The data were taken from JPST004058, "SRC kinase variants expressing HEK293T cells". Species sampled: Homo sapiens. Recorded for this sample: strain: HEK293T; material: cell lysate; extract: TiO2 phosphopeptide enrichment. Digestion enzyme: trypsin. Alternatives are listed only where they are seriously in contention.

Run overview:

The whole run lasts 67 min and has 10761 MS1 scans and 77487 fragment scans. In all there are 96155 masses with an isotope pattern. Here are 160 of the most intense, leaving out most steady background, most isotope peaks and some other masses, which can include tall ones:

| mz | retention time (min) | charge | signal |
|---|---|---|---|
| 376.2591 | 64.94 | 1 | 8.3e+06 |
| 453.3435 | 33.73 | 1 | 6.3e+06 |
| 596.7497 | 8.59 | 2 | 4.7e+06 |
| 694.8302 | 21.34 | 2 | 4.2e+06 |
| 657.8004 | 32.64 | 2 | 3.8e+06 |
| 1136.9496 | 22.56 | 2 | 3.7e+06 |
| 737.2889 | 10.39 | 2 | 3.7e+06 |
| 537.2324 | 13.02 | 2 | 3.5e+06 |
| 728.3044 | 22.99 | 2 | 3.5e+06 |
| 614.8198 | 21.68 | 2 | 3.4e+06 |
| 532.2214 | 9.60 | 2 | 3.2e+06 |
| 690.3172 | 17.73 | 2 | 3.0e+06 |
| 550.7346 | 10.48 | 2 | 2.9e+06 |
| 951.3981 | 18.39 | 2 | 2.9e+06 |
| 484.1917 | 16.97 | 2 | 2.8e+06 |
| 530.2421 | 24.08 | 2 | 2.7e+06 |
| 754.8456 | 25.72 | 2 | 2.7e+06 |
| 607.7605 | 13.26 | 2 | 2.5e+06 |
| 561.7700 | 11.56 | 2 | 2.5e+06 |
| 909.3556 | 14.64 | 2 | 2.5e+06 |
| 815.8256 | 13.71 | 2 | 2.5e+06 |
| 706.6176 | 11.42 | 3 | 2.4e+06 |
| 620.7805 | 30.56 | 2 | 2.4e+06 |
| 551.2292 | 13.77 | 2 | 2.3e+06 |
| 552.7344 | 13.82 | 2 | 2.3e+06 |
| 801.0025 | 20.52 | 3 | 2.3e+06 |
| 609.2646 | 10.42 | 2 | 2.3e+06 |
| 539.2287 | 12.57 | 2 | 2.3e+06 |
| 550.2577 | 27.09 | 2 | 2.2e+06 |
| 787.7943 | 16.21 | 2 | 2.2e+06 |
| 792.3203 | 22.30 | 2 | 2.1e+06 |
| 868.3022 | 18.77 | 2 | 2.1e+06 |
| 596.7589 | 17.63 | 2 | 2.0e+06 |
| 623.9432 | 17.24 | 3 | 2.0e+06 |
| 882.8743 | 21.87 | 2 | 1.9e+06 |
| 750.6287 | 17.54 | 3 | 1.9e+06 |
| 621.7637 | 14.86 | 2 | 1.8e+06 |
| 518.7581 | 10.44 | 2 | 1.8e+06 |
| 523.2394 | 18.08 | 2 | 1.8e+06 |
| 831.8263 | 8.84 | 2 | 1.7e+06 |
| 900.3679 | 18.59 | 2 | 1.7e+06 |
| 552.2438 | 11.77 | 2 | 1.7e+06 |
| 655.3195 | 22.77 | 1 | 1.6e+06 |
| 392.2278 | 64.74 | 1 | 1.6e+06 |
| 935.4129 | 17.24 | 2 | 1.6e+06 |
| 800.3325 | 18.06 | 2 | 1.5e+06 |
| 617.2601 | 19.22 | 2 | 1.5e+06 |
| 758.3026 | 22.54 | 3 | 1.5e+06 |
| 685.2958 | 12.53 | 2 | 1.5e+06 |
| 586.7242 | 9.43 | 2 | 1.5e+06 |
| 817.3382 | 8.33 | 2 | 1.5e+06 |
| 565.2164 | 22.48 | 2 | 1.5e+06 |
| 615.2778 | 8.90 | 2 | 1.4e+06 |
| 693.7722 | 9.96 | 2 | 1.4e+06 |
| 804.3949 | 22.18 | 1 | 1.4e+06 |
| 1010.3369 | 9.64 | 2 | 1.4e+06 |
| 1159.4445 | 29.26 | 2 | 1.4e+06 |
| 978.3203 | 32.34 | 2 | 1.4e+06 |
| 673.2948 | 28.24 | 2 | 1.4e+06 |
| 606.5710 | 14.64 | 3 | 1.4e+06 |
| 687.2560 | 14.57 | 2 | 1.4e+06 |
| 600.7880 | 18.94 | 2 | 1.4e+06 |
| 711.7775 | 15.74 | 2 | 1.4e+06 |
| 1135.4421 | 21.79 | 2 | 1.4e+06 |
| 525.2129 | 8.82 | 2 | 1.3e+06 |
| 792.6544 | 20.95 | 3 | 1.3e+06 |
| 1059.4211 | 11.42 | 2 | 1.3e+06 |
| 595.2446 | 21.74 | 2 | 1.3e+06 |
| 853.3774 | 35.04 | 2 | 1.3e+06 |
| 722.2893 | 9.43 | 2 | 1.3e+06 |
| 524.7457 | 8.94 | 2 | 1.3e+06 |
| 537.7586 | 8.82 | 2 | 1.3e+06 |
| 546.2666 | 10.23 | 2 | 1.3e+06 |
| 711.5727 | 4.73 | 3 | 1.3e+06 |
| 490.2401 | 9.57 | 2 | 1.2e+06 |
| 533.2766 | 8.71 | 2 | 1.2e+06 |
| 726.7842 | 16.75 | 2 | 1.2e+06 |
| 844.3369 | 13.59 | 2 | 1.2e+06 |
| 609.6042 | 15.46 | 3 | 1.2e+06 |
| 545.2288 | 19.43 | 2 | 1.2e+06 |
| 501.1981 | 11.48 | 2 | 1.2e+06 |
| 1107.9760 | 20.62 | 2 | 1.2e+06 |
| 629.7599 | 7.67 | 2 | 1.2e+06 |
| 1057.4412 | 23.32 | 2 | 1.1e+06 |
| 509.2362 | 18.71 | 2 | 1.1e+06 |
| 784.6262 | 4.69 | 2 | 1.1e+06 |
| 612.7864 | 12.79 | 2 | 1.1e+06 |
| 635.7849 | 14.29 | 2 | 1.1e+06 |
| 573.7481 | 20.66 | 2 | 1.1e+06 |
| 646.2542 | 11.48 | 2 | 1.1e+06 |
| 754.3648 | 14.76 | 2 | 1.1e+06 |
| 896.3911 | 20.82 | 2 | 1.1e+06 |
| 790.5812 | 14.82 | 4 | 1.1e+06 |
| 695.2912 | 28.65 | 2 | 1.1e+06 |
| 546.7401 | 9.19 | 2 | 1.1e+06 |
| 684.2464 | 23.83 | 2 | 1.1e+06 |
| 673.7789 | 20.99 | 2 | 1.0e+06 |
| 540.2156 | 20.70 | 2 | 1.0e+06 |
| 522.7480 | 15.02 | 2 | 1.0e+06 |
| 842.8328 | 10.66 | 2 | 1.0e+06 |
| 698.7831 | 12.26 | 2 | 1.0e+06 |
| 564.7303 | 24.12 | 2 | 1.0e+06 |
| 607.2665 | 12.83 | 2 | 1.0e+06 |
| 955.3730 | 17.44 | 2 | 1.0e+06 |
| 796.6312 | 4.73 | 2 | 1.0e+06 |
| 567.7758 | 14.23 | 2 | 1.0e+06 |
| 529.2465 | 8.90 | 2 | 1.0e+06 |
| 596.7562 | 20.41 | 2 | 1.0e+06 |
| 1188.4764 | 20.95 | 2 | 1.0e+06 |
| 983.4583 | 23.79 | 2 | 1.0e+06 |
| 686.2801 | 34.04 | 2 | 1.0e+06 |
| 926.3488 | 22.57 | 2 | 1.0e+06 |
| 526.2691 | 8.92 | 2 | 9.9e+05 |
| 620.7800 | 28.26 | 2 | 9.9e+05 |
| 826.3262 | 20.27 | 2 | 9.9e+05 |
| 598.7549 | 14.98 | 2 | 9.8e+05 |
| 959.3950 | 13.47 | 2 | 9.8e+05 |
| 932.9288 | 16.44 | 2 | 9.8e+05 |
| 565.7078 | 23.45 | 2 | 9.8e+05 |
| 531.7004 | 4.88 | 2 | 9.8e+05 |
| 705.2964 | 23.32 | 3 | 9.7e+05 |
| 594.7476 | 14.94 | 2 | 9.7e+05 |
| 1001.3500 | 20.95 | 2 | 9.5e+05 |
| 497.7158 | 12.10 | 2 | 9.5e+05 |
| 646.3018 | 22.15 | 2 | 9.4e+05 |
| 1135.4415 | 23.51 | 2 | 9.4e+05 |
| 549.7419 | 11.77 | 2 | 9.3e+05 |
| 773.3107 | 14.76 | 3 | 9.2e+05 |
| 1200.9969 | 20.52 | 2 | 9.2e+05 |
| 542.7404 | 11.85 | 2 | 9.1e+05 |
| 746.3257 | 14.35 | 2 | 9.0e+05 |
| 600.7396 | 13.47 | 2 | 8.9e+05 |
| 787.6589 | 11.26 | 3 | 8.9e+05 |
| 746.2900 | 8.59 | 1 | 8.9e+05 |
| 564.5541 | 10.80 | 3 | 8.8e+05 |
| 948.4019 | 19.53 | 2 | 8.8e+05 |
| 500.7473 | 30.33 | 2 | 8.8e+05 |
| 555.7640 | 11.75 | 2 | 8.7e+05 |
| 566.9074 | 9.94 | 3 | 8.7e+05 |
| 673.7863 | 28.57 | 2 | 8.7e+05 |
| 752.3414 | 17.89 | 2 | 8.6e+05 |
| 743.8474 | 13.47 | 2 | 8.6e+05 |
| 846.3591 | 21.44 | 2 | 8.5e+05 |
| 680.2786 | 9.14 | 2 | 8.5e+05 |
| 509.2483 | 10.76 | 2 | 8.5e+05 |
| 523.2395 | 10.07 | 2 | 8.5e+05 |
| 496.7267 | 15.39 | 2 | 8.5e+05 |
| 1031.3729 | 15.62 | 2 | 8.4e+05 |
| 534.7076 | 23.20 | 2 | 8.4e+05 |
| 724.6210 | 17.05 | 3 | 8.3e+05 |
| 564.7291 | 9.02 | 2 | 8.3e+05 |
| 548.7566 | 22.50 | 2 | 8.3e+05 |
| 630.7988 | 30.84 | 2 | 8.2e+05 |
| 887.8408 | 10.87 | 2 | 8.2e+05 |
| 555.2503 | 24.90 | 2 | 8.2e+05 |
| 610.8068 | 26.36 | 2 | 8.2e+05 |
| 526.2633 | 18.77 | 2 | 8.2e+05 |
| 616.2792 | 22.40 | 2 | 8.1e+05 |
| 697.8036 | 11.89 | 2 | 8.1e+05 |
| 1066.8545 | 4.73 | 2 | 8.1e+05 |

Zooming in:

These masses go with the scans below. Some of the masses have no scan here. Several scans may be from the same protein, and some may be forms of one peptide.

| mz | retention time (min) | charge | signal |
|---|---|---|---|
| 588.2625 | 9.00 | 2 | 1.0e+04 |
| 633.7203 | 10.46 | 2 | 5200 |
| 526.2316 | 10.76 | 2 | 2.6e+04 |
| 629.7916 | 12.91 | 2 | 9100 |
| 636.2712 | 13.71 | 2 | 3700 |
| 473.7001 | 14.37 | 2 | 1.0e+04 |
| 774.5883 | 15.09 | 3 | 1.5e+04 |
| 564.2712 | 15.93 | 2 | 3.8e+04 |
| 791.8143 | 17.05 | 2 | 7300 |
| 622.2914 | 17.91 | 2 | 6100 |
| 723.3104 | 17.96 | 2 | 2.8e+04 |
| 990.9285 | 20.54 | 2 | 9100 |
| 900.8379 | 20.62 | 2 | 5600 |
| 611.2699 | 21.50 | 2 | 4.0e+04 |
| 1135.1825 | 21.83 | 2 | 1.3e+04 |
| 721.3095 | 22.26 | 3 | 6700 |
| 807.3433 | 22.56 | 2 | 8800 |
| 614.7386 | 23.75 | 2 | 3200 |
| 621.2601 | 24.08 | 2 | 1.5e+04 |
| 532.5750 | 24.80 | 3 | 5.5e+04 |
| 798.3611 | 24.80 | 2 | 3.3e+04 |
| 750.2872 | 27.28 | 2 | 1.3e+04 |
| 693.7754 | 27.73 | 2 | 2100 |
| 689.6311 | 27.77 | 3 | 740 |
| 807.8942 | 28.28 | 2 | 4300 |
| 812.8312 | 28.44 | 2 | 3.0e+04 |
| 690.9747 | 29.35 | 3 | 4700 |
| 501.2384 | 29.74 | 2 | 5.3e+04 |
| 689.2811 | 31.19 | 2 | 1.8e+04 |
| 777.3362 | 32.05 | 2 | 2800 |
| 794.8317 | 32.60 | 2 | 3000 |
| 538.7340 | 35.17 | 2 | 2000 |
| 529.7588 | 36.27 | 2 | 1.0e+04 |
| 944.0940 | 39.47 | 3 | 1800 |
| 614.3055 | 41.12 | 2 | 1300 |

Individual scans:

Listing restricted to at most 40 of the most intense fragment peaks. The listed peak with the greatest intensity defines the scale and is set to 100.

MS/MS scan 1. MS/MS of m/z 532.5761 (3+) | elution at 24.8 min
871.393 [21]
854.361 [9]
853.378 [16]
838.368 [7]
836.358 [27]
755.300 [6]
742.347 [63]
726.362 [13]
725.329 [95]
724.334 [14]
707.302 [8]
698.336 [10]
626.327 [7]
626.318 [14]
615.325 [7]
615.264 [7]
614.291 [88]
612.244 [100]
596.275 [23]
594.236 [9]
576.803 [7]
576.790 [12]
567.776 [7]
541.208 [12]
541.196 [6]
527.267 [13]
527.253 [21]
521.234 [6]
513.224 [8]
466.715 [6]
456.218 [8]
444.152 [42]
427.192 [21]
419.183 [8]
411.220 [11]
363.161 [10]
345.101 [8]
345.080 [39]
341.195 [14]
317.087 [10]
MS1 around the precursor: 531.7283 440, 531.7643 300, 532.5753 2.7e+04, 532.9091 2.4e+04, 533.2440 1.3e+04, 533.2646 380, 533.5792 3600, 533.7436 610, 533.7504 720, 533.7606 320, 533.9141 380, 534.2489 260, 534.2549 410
Proposed sequence: TY[Phospho]VPALEQSADGHK
Confidence: near certain
Fragment annotation: a2 317.087; y3 341.195; b2 345.080; y7-NH3 2+ 363.161; y8-H2O 2+ 427.192; b3 444.152; y4 456.218; y5 527.253; b4 541.208; y11-H2O 2+ 567.776; y11 2+ 576.790; b5-H2O 594.236; y6-H2O 596.275; b5 612.244; y6 614.291; y12 2+ 626.318; b6-H2O 707.302; y7-H2O 724.334; b6 725.329; y7 742.347; b7-H2O 836.358; y8-H2O 853.378; b7 854.361; y8 871.393

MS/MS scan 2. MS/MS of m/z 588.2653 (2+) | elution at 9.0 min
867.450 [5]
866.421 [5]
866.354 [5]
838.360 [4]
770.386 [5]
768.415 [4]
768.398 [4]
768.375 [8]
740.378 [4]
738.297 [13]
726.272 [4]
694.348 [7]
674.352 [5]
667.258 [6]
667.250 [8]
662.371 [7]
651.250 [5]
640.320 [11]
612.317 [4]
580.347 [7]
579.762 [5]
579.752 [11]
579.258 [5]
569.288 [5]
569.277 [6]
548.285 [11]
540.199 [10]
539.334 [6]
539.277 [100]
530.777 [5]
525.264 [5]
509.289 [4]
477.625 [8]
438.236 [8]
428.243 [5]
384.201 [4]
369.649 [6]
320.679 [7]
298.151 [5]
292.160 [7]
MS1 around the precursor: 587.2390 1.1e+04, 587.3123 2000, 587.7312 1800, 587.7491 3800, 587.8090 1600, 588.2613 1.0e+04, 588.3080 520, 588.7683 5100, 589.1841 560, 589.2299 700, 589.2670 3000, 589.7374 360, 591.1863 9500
Proposed sequence: RTGS[Phospho]NAAQYK
Confidence: likely
Not ruled out: RT[Phospho]GSNAAQYK (long shot)
Localization is not certain.
Fragment annotation (best match): b3-NH3 298.151; b7 2+ 369.649; b4-H3PO4 384.201; y3 438.236; prec-H3PO4 2+ 539.277; b6-H3PO4 569.277; prec-H2O 2+ 579.258; prec-NH3 2+ 579.752; prec-H2O 2+ iso1 579.762; b7-H3PO4 640.320; b6 667.258; y6 694.348; b7 738.297; b8-H3PO4 768.375; a8 838.360; b8 866.354

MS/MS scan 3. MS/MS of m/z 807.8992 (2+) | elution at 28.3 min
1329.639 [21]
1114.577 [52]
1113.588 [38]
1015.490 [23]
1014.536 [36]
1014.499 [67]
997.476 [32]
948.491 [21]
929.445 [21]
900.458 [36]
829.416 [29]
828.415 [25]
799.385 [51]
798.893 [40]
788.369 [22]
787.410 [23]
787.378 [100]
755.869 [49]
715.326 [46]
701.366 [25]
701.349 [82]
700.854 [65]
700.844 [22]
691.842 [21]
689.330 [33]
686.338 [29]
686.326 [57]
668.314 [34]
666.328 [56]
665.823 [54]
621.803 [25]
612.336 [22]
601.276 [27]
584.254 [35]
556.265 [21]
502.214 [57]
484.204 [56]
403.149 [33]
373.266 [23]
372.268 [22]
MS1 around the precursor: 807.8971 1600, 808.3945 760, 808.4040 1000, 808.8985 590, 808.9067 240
Proposed sequence: DVASEVNLTAY[Phospho]KPK
Confidence: very likely
Fragment annotation: y3 372.268; b5-H2O 484.204; b5 502.214; b6 601.276; y10 2+ 621.803; y5 686.326; y12-H2O 2+ 691.842; y12 2+ 700.844; b7 715.326; y6 787.378; prec-H2O 2+ 798.893; prec-NH3 2+ 799.385; b8 828.415; y7 900.458; b9 929.445; y8-NH3 997.476; y8 1014.499; y9 1113.588; y11 1329.639

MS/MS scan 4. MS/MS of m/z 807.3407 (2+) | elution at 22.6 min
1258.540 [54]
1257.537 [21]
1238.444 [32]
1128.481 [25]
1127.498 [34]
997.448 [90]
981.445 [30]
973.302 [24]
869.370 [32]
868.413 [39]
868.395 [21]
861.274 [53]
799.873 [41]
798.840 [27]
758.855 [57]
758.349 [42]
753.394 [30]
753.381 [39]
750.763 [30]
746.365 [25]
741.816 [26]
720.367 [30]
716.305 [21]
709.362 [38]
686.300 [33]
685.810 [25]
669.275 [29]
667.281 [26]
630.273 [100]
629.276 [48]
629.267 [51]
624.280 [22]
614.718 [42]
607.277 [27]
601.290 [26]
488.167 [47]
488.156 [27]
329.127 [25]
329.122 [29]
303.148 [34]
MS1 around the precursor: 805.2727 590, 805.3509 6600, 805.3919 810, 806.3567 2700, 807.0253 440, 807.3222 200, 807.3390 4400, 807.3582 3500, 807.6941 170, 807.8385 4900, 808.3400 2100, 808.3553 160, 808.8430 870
Proposed sequence: unassigned

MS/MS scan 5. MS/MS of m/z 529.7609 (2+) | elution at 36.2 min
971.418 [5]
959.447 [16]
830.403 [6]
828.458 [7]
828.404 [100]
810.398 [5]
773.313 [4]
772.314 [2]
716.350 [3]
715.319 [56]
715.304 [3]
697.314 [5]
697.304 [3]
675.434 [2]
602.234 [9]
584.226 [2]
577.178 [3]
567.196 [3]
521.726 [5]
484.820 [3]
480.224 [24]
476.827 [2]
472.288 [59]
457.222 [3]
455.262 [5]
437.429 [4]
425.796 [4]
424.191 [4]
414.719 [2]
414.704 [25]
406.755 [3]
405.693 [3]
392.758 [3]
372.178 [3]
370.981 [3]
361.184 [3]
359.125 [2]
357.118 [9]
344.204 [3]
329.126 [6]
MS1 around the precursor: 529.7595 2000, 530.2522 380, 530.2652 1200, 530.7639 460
Proposed sequence: VMLY[Phospho]PSRI
Confidence: near certain
Fragment annotation: b3 344.204; y6-H2O 2+ 405.693; y6 2+ 414.704; y4-NH3 455.262; y4 472.288; y7 2+ 480.224; Y[Phospho]PSR internal 584.226; y5-H2O 697.304; y5 715.319; y6-H2O 810.398; y6 828.404; y7 959.447

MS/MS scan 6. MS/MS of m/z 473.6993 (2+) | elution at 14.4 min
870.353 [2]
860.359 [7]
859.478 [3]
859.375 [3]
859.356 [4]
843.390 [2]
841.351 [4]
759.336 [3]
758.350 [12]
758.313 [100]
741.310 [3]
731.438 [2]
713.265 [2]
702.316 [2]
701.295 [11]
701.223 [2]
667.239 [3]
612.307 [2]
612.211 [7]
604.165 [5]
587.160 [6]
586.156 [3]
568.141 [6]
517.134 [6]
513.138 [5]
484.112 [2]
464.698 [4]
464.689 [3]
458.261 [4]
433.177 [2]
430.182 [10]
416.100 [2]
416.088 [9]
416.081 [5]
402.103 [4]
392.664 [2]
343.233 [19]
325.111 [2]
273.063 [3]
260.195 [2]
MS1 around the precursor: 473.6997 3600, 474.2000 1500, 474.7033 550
Proposed sequence: STGY[Phospho]DPVK
Confidence: near certain
Fragment annotation: y3 343.233; TGY[Phospho] internal 402.103; GY[Phospho]D internal 416.088; y7 2+ 430.182; y4 458.261; prec-H2O 2+ 464.698; GY[Phospho]DP internal 513.138; TGY[Phospho]D internal 517.134; b5-H2O 586.156; b5 604.165; b6 701.223; y5 701.295; y6 758.313; y7-H2O 841.351; y7 859.356

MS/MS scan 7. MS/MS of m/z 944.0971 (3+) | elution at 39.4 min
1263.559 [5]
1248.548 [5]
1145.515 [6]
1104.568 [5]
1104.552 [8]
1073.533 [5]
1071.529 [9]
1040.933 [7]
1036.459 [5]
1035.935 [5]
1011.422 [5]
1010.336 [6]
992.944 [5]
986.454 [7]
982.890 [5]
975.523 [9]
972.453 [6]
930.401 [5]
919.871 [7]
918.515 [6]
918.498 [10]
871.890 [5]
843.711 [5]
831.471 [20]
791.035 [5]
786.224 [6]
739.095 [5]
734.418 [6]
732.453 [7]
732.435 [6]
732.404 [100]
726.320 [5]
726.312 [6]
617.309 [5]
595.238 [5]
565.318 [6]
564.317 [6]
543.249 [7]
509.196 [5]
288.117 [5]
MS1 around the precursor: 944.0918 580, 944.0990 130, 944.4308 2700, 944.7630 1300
Proposed sequence: unidentified

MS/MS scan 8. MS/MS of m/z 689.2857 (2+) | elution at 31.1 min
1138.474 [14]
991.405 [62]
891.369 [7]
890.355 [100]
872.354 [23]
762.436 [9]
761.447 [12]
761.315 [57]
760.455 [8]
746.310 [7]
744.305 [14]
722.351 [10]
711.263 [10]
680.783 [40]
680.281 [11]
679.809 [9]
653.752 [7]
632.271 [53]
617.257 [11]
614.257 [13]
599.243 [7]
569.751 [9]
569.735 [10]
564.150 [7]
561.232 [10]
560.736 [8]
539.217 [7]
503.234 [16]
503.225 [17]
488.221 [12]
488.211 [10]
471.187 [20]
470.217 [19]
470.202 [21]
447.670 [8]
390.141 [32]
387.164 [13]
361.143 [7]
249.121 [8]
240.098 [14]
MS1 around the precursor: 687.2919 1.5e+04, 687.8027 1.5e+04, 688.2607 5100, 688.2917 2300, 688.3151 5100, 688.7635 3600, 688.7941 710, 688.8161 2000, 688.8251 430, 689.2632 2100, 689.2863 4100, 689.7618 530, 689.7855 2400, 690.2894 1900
Proposed sequence: [Gln->pyro-Glu]-QQFTEEEIY[Phospho]K
Confidence: near certain
Fragment annotation: b2 240.098; FT internal 249.121; b3 387.164; y2 390.141; b4-H2O 470.202; b4-NH3 471.187; b4 488.211; y3 503.225; y8-H2O 2+ 560.736; y8-NH3 2+ 561.232; y8 2+ 569.735; b5-H2O 599.243; y4-H2O 614.257; b5 617.257; y4 632.271; prec-H2O 2+ 680.281; prec-NH3 2+ 680.783; b6 746.310; y5 761.315; y6-H2O 872.354; y6 890.355; y7 991.405; y8 1138.474

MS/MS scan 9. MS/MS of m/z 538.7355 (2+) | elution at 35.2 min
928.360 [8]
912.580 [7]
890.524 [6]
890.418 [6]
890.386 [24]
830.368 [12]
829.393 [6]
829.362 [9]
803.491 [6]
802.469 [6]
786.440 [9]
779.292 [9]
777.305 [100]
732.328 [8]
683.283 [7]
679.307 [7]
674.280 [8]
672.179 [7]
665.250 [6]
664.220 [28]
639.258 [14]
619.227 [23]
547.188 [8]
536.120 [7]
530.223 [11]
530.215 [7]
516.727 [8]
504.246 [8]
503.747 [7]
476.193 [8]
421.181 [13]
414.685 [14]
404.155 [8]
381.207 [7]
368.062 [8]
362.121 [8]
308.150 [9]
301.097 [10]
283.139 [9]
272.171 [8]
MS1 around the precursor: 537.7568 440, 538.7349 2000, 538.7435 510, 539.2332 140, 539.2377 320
Proposed sequence: WLLY[Phospho]NC[Carbamidomethyl]K
Confidence: near certain
Fragment annotation: a2 272.171; y3-NH3 404.155; y3 421.181; prec-NH3 2+ 530.223; y4 664.220; y5 777.305; y6 890.386

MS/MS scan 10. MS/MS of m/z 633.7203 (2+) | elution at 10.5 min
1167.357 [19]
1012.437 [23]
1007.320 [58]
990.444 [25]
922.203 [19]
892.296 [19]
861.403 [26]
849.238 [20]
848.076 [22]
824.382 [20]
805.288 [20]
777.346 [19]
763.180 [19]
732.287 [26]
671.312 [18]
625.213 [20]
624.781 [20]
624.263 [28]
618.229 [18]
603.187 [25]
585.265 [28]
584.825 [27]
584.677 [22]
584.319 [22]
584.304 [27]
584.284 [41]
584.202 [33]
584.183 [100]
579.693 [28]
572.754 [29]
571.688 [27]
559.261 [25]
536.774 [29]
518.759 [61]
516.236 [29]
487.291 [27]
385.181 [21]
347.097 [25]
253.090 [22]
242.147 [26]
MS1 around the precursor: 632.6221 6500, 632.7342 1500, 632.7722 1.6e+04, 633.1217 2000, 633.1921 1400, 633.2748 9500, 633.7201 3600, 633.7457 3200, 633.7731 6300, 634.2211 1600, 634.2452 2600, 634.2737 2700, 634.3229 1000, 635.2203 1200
Proposed sequence: VC[Carbamidomethyl]DNC[Carbamidomethyl]Y[Phospho]EAR
Confidence: near certain
Fragment annotation: y8 2+ 584.183; y4 618.229; prec-NH3 2+ 625.213; y6 892.296; y7 1007.320; y8 1167.357

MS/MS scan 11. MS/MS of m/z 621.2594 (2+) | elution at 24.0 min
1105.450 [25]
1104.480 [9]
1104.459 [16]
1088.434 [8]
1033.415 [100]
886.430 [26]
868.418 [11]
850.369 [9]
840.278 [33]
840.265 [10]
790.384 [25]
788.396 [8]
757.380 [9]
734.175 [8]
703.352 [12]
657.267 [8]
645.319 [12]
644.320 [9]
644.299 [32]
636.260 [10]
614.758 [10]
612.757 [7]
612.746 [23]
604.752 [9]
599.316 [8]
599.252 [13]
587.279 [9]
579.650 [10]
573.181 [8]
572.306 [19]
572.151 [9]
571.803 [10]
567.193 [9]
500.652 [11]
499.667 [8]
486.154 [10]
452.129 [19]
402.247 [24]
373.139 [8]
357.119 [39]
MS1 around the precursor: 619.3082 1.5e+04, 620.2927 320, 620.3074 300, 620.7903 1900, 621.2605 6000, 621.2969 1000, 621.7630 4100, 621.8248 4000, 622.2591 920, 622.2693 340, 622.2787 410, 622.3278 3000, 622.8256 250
Proposed sequence: HAY[Phospho]SWDINR
Confidence: near certain
Fragment annotation: y3 402.247; b3 452.129; prec-NH3 2+ 612.746; y5 703.352; y6 790.384; b6 840.265; y7 1033.415; y8 1104.459

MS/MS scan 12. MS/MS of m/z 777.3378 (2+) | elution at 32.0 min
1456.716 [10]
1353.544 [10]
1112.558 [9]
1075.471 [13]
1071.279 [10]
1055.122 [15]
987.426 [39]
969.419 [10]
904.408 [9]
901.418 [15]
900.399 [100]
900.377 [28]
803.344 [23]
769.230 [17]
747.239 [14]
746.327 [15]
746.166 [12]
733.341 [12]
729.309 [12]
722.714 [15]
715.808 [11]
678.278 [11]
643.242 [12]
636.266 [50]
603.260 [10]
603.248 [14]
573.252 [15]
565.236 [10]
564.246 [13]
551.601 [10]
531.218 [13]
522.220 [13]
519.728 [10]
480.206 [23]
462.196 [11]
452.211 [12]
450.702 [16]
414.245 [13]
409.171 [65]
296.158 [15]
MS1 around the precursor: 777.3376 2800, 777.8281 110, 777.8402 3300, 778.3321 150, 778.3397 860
Proposed sequence: FTGSSSSSDLIS[Phospho]GTK
Confidence: long shot
Not ruled out: FTGSSSSSDLISGT[Phospho]K (long shot)
Localization is not certain.
Fragment annotation (best match): y8 2+ 450.702; a5 452.211; b5-H2O 462.196; b5 480.206; b7-H2O 636.266; y8 900.399; b10 969.419; y9 987.426

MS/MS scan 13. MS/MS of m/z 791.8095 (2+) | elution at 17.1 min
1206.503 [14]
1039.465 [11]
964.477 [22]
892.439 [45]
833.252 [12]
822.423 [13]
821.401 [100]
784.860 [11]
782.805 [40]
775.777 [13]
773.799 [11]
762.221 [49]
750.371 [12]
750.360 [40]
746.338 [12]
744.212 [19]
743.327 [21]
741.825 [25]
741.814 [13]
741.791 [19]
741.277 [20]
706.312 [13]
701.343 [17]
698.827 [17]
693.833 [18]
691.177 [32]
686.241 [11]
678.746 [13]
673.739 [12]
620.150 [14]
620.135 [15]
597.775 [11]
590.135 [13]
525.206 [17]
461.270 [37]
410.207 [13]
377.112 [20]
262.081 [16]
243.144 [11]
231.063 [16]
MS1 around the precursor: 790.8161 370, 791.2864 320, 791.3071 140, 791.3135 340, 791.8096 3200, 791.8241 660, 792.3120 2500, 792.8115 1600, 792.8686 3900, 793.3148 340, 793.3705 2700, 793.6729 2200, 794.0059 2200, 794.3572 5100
Proposed sequence: TC[Carbamidomethyl]DY[Phospho]AAADSSSLNK
Confidence: near certain
Fragment annotation: y2-H2O 243.144; b2 262.081; b3 377.112; y4 461.270; b4 620.135; b5 691.177; y13 2+ 741.277; b6-H2O 744.212; y7 750.360; b6 762.221; prec-H2O 2+ 782.805; y8 821.401; b7 833.252; y9 892.439; y11 1206.503

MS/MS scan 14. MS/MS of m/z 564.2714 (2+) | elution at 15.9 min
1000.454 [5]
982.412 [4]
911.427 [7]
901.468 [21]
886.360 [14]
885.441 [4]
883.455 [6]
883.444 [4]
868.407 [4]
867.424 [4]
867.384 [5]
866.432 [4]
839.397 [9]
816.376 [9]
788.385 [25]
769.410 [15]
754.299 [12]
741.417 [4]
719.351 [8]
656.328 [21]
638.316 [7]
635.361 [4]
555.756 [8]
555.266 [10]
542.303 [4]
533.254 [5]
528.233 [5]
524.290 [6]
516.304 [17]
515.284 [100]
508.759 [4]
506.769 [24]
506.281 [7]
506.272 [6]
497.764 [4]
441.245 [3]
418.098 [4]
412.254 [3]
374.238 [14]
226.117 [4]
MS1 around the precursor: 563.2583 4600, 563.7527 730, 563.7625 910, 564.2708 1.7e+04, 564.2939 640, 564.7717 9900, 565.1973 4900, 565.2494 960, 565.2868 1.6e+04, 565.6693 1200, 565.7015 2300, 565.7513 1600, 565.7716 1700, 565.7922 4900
Proposed sequence: KIS[Phospho]TEDINK
Confidence: very likely
Fragment annotation: y3 374.238; b4-H3PO4 412.254; prec-H3PO4 2+ 515.284; prec-H2O 2+ 555.266; prec-NH3 2+ 555.756; b6-H3PO4 656.328; y6 719.351; b6 754.299; b7-H3PO4 769.410; y7-H3PO4 788.385; b7 867.384; b8-H3PO4 883.455; y7 886.360; y8-H3PO4 901.468; y8-NH3 982.412

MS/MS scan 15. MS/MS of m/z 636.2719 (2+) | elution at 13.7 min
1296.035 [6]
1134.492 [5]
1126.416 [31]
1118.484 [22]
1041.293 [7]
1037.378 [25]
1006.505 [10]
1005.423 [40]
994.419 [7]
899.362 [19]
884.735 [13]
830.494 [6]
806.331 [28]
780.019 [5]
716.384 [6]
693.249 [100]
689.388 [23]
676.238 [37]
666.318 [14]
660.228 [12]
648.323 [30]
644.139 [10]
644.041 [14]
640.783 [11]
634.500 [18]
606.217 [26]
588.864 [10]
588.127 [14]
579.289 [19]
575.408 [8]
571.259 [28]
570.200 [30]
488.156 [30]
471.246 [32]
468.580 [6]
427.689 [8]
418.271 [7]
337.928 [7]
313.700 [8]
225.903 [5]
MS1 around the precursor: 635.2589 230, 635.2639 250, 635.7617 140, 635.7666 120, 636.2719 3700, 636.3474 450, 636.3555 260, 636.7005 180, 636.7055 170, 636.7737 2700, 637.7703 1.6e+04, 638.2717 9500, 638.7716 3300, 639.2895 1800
Proposed sequence: HEAQLSTDY[Phospho]K
Confidence: near certain
Fragment annotation: b5 579.289; y4 606.217; b6 666.318; y5 693.249; y6 806.331; y8 1005.423

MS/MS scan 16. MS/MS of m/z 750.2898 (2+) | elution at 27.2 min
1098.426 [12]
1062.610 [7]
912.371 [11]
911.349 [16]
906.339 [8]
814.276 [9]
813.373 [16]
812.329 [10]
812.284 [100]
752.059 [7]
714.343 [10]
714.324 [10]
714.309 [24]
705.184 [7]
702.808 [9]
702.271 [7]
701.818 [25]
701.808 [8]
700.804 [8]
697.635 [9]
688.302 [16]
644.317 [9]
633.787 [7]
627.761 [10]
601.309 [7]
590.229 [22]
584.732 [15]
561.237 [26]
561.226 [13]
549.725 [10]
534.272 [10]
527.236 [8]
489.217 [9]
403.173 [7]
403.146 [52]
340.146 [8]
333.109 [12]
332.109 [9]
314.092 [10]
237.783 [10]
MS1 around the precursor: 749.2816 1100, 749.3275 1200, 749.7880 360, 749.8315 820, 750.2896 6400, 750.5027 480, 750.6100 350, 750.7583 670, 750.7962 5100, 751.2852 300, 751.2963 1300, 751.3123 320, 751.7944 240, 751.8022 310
Proposed sequence: DSEAWVPDS[Phospho]EER
Confidence: very likely
Fragment annotation: b3 332.109; b4 403.146; y9 2+ 584.732; b6 688.302; y6-H3PO4 714.309; y6 812.284; y7-H3PO4 813.373; y7 911.349; b10-H3PO4 1098.426

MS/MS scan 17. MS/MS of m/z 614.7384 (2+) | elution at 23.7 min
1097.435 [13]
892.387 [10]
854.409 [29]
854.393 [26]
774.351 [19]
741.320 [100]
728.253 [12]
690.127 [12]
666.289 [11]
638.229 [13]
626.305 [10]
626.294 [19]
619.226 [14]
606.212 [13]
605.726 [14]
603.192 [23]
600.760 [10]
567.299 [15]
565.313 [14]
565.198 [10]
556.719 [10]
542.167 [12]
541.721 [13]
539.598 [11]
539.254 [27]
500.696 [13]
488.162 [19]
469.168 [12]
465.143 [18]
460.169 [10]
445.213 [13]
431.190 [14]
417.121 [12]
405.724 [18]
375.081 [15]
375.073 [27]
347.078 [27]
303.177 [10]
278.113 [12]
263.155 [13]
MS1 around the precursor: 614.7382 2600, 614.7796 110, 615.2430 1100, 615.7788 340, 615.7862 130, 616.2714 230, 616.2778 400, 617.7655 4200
Proposed sequence: MY[Phospho]IDSYNSR
Confidence: near certain
Fragment annotation: YN internal 278.113; a2 347.078; b2 375.081; a3 460.169; b3 488.162; y4 539.254; b4 603.192; prec-H2O 2+ 605.726; y5 626.294; y6 741.320; y7 854.393; y8 1097.435

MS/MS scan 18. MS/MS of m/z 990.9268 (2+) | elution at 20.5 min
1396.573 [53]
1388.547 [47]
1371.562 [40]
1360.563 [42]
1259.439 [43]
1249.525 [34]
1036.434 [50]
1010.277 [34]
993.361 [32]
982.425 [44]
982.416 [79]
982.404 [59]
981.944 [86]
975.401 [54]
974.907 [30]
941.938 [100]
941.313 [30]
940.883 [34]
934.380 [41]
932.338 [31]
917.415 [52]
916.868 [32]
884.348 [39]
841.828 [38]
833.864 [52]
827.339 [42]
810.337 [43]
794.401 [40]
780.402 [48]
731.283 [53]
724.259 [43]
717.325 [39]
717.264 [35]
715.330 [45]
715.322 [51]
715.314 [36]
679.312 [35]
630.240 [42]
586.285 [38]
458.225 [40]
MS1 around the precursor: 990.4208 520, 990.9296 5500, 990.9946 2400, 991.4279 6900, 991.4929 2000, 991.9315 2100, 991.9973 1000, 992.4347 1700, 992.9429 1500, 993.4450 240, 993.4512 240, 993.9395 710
Proposed sequence: ITNEQEETY[Phospho]SLSQSSGK
Confidence: toss-up
Not ruled out: ITNEQEETYSLS[Phospho]QSSGK (long shot); ITNEQEETYS[Phospho]LSQSSGK (long shot); ITNEQEETYSLSQSS[Phospho]GK (long shot)
Localization is not certain.
Fragment annotation (best match): b4 458.225; b5 586.285; b6 715.322; b7-NH3 827.339; y16 2+ 934.380; prec-H3PO4 2+ 941.938; prec-NH3 2+ 982.416; y9 1036.434; a11 1360.563; b11 1388.547

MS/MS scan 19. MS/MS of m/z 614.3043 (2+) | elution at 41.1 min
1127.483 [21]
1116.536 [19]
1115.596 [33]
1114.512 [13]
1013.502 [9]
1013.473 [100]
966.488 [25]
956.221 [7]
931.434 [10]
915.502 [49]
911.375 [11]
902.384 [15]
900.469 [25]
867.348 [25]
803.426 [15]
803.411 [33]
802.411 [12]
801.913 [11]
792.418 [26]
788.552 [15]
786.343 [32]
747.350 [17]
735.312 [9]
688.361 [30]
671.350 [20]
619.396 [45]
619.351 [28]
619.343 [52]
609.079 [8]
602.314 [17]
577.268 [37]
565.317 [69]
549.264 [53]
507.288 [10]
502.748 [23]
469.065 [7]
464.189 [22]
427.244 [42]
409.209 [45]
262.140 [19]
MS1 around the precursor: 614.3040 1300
Proposed sequence: LTLNS[Phospho]PIFDK
Confidence: near certain
Fragment annotation: y2 262.140; y3 409.209; prec-H3PO4 2+ 565.317; y5-NH3 602.314; y5 619.343; y6-H3PO4 688.361; y6 786.343; y7-H3PO4 802.411; y8-H3PO4 915.502; y8 1013.473; y9 1114.512

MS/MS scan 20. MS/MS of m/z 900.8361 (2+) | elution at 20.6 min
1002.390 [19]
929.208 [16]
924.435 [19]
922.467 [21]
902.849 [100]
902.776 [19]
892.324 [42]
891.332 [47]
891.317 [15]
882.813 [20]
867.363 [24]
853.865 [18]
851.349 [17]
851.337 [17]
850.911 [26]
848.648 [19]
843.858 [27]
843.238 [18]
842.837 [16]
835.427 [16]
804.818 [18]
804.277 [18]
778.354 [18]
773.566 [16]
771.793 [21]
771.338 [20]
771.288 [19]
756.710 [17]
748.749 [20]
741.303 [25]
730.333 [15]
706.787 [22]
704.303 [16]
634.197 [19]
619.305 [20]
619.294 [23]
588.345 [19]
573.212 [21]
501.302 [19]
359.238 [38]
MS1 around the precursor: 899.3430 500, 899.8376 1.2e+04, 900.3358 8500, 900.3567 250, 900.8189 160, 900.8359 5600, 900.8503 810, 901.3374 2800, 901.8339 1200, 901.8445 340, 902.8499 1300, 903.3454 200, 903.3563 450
Proposed sequence: C[Carbamidomethyl]PEC[Carbamidomethyl]SYSC[Carbamidomethyl]S[Phospho]SAAALR as its M+2 isotope
Confidence: toss-up
Not ruled out: C[Carbamidomethyl]PEC[Carbamidomethyl]SYS[Phospho]C[Carbamidomethyl]SSAAALR as its M+2 isotope (long shot)
Localization is not certain.
Fragment annotation (best match): y3 359.238; y6 588.345; b5 634.197; y13 2+ 771.288; y13 2+ iso1 771.793; prec-NH3 2+ 891.317

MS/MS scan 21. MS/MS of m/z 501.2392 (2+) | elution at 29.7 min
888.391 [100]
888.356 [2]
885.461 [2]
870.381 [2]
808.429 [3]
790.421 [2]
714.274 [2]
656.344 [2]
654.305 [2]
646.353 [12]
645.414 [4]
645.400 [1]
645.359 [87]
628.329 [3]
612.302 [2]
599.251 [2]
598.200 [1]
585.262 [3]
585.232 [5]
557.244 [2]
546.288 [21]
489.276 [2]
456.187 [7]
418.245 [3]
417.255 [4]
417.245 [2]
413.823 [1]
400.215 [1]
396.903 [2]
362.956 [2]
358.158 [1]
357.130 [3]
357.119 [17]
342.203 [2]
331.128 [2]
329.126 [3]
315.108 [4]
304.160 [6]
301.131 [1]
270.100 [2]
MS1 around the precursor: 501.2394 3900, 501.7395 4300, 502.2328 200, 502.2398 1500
Proposed sequence: IY[Phospho]VEIER
Confidence: near certain
Fragment annotation: y2 304.160; a2 329.126; VEI internal 342.203; b2 357.119; y3-NH3 400.215; y3 417.245; b3 456.187; y4 546.288; b4 585.232; y5-NH3 628.329; y5 645.359; y6-H2O 870.381; y6 888.391

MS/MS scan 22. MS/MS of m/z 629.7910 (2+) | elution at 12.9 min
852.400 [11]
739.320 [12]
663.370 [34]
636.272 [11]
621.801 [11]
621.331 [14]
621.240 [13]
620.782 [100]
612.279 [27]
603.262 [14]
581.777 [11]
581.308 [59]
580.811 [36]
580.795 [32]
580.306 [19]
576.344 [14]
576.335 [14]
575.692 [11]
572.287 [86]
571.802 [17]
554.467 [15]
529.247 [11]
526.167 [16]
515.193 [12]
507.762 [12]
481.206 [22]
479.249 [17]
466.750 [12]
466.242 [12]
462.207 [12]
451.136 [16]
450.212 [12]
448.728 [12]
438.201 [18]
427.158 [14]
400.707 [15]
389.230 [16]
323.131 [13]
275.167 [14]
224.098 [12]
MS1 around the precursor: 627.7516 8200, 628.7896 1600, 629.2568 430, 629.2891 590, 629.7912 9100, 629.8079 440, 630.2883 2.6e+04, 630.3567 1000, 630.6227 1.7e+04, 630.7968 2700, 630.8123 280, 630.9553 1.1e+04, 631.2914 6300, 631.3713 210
Proposed sequence: QTQS[Phospho]ASSTLQK
Confidence: very likely
Not ruled out: QT[Phospho]QSASSTLQK (long shot)
Localization is not certain.
Fragment annotation (best match): y2 275.167; y9-H3PO4 2+ 466.242; y5 576.335; prec-H3PO4 2+ 580.795; prec-H2O 2+ 620.782; y6 663.370

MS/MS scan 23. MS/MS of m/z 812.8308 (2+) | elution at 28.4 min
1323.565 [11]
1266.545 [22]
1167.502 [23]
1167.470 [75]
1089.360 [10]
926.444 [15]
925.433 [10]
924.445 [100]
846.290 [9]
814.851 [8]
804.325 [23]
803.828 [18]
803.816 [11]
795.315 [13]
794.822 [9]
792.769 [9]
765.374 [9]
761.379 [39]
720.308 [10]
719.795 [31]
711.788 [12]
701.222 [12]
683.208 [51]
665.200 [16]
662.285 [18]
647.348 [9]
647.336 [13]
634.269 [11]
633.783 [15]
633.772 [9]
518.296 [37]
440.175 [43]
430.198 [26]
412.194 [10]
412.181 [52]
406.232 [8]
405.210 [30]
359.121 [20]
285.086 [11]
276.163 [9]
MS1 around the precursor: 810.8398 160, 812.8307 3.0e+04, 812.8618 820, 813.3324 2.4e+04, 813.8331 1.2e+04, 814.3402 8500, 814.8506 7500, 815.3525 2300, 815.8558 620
Proposed sequence: EGDGVY[Phospho]YNELETR
Confidence: near certain
Fragment annotation: y2 276.163; b4 359.121; y3 405.210; b5-H2O 440.175; y4 518.296; y9 2+ 633.772; y9 2+ iso1 634.269; y5 647.336; y10 2+ 662.285; b6-H2O 683.208; b6 701.222; y11 2+ 719.795; y6 761.379; prec-H2O 2+ 803.828; prec-NH3 2+ 804.325; y7 924.445; b9-H2O 1089.360; y8 1167.470; y9 1266.545; y10 1323.565

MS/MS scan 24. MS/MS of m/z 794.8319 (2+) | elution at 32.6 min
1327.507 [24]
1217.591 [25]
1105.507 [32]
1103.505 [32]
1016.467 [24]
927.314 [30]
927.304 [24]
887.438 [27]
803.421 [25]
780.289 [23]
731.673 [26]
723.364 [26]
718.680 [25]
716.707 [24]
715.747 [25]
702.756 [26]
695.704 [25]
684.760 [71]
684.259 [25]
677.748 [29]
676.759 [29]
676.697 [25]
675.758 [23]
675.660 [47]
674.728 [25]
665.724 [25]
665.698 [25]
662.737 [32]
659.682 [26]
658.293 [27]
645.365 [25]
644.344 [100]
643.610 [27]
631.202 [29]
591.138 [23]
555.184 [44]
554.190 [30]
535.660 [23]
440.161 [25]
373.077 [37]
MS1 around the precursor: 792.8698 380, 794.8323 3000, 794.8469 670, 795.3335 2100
Proposed sequence: EY[Phospho]LSENEPWVDK
Confidence: near certain
Fragment annotation: b2 373.077; b4-H2O 555.184; y5 644.344; y7 887.438; b7-H2O 927.314; y8 1016.467; y9 1103.505; b10 1327.507

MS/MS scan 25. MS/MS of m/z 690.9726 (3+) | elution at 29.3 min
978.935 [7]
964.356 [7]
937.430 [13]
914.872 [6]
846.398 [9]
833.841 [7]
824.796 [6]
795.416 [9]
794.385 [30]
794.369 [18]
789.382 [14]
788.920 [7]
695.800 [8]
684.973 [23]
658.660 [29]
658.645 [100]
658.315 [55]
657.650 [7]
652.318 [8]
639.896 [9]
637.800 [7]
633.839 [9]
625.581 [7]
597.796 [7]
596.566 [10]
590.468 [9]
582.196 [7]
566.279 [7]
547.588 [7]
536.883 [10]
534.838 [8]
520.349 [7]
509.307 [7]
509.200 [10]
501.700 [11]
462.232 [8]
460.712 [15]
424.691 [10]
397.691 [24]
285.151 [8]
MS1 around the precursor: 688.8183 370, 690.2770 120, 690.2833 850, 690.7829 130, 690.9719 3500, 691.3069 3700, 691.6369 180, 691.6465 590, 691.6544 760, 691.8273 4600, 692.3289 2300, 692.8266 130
Proposed sequence: T[Phospho]PTDPGLDSALEPSGDPHGK
Confidence: likely
Not ruled out: TPT[Phospho]DPGLDSALEPSGDPHGK (long shot)
Localization is not certain.
Fragment annotation (best match): y8 2+ 397.691; y12 2+ 597.796; prec-H3PO4 3+ 658.315; prec-H3PO4 3+ iso1 658.645; prec-H2O 3+ 684.973; y8 794.385; y17 2+ 846.398; b10-H3PO4 937.430; b9 964.356

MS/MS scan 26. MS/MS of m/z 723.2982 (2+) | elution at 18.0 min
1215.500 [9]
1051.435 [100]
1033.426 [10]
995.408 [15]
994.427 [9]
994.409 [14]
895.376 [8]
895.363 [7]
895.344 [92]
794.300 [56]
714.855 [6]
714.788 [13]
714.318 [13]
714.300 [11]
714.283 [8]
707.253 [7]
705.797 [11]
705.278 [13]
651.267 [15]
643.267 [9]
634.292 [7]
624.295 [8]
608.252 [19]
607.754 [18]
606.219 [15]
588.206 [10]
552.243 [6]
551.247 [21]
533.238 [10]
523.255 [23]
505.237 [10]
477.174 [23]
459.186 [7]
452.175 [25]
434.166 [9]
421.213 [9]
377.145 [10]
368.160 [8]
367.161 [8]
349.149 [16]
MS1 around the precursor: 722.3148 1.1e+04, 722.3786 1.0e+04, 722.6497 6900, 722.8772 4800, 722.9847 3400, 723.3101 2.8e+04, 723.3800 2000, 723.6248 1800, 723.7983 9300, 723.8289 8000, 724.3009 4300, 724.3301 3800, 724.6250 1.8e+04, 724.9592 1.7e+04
Proposed sequence: GSSYGVTSTESY[Phospho]K
Confidence: near certain
Fragment annotation: b4-H2O 377.145; b5-H2O 434.166; b5 452.175; y3 477.174; a6 523.255; b6-H2O 533.238; b6 551.247; y4-H2O 588.206; y4 606.219; y10 2+ 607.754; y10 2+ iso1 608.252; b7-H2O 634.292; y11 2+ 651.267; y5 707.253; prec-H2O 2+ 714.283; prec-NH3 2+ 714.788; y6 794.300; y7 895.344; y8 994.409; y8 iso1 995.408; y9-H2O 1033.426; y9 1051.435

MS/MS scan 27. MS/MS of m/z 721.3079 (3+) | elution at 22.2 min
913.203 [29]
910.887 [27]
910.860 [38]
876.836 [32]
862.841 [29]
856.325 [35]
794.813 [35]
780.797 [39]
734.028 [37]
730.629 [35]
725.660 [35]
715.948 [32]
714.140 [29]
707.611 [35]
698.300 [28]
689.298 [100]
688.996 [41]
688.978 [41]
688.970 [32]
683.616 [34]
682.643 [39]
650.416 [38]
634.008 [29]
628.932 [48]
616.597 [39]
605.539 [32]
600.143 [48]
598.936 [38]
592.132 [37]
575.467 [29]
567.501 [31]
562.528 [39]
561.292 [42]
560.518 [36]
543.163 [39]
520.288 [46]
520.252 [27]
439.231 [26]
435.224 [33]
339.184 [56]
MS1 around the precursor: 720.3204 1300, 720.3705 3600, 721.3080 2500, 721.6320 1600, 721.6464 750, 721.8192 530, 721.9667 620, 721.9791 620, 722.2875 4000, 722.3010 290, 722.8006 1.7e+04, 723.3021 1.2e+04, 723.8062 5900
Proposed sequence: SLHLS[Phospho]PQEQSASY[Phospho]QDRR
Confidence: long shot
Not ruled out: SLHLS[Phospho]PQEQSAS[Phospho]YQDRR (long shot); SLHLS[Phospho]PQEQS[Phospho]ASYQDRR (long shot)
Localization is not certain.
Fragment annotation (best match): b5-H3PO4 520.288; b13 2+ 794.813; y13 2+ 856.325

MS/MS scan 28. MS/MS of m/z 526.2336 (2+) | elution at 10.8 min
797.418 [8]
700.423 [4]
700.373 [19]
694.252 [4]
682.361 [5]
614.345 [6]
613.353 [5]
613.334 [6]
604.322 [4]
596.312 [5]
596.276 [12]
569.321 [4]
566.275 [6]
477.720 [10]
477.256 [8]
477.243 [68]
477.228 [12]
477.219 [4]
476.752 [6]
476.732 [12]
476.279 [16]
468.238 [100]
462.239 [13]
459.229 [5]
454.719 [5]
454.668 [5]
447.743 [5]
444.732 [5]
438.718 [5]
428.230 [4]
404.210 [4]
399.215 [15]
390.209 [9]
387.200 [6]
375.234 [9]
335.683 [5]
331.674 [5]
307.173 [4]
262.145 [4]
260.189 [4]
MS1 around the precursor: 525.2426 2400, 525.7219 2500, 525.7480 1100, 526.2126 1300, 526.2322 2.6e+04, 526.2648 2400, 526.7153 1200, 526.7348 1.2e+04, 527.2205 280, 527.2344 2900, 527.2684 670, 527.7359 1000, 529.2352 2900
Proposed sequence: SS[Phospho]PSHTISR
Confidence: likely
Not ruled out: S[Phospho]SPSHTISR (long shot)
Localization is not certain.
Fragment annotation (best match): y5 2+ 307.173; y3 375.234; y7-H2O 2+ 390.209; y7 2+ 399.215; y4 476.279; prec-H3PO4 2+ 477.243; y5-NH3 596.312; y5 613.334; y6-H2O 682.361; y6 700.373; y7 797.418

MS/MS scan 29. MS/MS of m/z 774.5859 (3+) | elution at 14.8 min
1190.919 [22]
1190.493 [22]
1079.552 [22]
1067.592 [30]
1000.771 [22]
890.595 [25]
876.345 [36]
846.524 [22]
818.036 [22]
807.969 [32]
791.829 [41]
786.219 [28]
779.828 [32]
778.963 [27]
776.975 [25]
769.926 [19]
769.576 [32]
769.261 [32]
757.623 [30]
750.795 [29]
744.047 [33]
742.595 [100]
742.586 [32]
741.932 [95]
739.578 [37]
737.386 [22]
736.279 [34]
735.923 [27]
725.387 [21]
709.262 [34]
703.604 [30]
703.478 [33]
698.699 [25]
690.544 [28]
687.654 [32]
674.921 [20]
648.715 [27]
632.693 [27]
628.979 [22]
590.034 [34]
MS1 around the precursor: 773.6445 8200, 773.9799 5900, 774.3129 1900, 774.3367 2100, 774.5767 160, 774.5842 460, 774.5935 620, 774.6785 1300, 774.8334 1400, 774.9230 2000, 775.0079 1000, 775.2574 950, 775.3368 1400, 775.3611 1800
Proposed sequence: no confident match

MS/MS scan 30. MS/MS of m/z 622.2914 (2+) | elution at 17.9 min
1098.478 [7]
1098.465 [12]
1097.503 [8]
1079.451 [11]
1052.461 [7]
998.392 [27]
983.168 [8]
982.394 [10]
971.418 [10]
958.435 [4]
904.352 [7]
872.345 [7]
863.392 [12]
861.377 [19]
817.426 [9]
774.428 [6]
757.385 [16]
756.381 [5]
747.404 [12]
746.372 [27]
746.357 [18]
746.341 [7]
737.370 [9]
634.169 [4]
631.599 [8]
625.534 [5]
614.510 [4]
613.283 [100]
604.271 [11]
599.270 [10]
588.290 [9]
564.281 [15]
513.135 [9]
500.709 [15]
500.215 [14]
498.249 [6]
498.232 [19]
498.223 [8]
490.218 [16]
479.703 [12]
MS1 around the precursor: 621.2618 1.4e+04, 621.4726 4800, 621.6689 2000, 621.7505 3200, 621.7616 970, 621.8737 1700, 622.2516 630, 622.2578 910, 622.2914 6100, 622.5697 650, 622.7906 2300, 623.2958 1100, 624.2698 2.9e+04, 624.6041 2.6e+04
Proposed sequence: ERPDTGVY[Phospho]VK
Confidence: near certain
Fragment annotation: b4 498.232; y4 588.290; b5 599.270; prec-H2O 2+ 613.283; b7-H2O 737.370; y6 746.341; y7 861.377; y8 958.435; b8 998.392; b9-H2O 1079.451; y9-NH3 1097.503

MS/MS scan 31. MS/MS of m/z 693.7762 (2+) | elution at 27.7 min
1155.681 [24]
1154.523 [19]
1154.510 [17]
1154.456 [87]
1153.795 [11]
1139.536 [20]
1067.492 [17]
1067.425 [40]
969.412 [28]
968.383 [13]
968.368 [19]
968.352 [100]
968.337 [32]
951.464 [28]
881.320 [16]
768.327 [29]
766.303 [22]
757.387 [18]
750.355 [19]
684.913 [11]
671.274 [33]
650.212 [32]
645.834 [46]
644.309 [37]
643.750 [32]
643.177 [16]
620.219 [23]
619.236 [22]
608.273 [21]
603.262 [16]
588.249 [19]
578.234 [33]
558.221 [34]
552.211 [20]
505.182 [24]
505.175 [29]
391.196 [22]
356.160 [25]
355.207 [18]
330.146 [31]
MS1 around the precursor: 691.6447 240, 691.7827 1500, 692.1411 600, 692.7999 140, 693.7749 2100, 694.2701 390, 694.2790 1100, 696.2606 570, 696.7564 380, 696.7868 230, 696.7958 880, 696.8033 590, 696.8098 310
Proposed sequence: TMSVSDFNY[Phospho]SR
Confidence: near certain
Fragment annotation: y3 505.182; y4 619.236; y5 766.303; b7 768.327; y6 881.320; y7 968.352; y8 1067.425; y9 1154.456

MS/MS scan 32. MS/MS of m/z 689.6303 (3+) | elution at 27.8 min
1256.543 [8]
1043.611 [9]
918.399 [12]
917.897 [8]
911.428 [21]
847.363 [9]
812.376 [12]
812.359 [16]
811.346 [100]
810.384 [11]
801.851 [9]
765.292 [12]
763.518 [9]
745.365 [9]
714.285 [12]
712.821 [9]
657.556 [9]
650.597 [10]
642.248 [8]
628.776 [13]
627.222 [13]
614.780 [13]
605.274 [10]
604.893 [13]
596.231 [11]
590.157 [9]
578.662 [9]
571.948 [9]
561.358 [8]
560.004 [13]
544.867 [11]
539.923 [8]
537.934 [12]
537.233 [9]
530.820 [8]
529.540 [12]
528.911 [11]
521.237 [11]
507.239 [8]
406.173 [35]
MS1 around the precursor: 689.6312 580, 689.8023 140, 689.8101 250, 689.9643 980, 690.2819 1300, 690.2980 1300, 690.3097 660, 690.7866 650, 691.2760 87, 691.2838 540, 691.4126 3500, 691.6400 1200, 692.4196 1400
Proposed sequence: TMIVHDDVESEPAMT[Phospho]PSK
Confidence: toss-up
Not ruled out: TMIVHDDVESEPAMTPS[Phospho]K (long shot)
Localization is not certain.
Fragment annotation (best match): y7 2+ 406.173; b11 2+ 628.776; b13 2+ 712.821; y6 714.285; y7 811.346; b7 812.359; y15-H3PO4 2+ 812.376; b8 911.428; y16 2+ 917.897; y16 2+ iso1 918.399; b11 1256.543

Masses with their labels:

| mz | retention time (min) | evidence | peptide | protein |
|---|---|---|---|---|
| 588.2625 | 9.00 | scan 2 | RTGS[Phospho]NAAQYK (site uncertain) | AFAP1 |
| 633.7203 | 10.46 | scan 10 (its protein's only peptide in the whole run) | VC[Carbamidomethyl]DNC[Carbamidomethyl]Y[Phospho]EAR | ZFYVE1 (rests on one peptide) |
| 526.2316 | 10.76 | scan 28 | SS[Phospho]PSHTISR (site uncertain) | DTNA |
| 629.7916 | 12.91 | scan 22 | QTQS[Phospho]ASSTLQK (site uncertain) | MAP4K4 (or a close relative) |
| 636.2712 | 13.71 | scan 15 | HEAQLSTDY[Phospho]K | TTC28 |
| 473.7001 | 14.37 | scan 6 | STGY[Phospho]DPVK | UBA2 |
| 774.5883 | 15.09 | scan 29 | no label | - |
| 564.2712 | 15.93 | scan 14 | KIS[Phospho]TEDINK | CDK16 |
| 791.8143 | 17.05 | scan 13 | TC[Carbamidomethyl]DY[Phospho]AAADSSSLNK | ZFP64 |
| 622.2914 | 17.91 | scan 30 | ERPDTGVY[Phospho]VK | KIF3B |
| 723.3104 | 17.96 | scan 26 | GSSYGVTSTESY[Phospho]K | RBM10 |
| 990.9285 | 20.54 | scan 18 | ITNEQEETY[Phospho]SLSQSSGK (only a guess) | SGO2, if the peptide is right |
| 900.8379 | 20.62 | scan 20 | C[Carbamidomethyl]PEC[Carbamidomethyl]SYSC[Carbamidomethyl]S[Phospho]SAAALR as its M+2 isotope (only a guess) | ZFP64, if the peptide is right |
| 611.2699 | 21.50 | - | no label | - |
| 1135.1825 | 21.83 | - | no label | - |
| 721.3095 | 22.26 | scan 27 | SLHLS[Phospho]PQEQSASY[Phospho]QDRR (only a guess) | DSN1, if the peptide is right |
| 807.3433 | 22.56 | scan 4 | no label | - |
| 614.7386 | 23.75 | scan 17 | MY[Phospho]IDSYNSR | NDUFAF3 |
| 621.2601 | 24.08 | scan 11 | HAY[Phospho]SWDINR | NUP133 |
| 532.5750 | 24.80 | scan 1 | TY[Phospho]VPALEQSADGHK | RBM10 |
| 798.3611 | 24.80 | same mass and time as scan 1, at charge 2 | TY[Phospho]VPALEQSADGHK | RBM10 |
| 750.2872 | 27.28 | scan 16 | DSEAWVPDS[Phospho]EER | CCDC97 |
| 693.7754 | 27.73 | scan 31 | TMSVSDFNY[Phospho]SR | ERBIN |
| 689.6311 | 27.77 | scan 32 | TMIVHDDVESEPAMT[Phospho]PSK (site uncertain) | MAP4K4 (or a close relative) |
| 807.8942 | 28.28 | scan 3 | DVASEVNLTAY[Phospho]KPK | ESF1 |
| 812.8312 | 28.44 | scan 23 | EGDGVY[Phospho]YNELETR | PAF1 |
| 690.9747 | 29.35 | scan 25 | T[Phospho]PTDPGLDSALEPSGDPHGK (site uncertain) | CAMSAP1 |
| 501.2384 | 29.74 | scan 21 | IY[Phospho]VEIER | PSMD12 |
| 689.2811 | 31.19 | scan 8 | [Gln->pyro-Glu]-QQFTEEEIY[Phospho]K | PAF1 |
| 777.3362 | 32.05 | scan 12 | FTGSSSSSDLIS[Phospho]GTK (only a guess) | ERBIN, if the peptide is right |
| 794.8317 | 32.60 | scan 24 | EY[Phospho]LSENEPWVDK | RAD17 |
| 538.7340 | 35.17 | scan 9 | WLLY[Phospho]NC[Carbamidomethyl]K | TRMT5 |
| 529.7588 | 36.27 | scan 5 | VMLY[Phospho]PSRI | RPL35A |
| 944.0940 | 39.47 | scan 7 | no label | - |
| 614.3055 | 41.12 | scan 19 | LTLNS[Phospho]PIFDK | CDK16 |

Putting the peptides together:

- Scans 1 and 26: 2 peptides of RNA-binding protein 10 (RBM10, P98175). These scans cover residues 614-627 and 903-915 of its 930 residues.
- Scans 8 and 23: 2 peptides of RNA polymerase II-associated factor 1 homolog (PAF1, Q8N7H5). These scans cover residues 161-170 and 317-329 of its 531 residues.
- Scans 14 and 19: 2 peptides of Cyclin-dependent kinase 16 (CDK16, Q00536). These scans cover residues 108-116 and 134-143 of its 496 residues.
- Scans 22 and 32: 2 peptides of Isoform 3 of Mitogen-activated protein kinase kinase kinase kinase 4 (MAP4K4, O95819-3). These scans cover residues 895-912 and 920-930 of its 1320 residues. Each could also come from a close relative.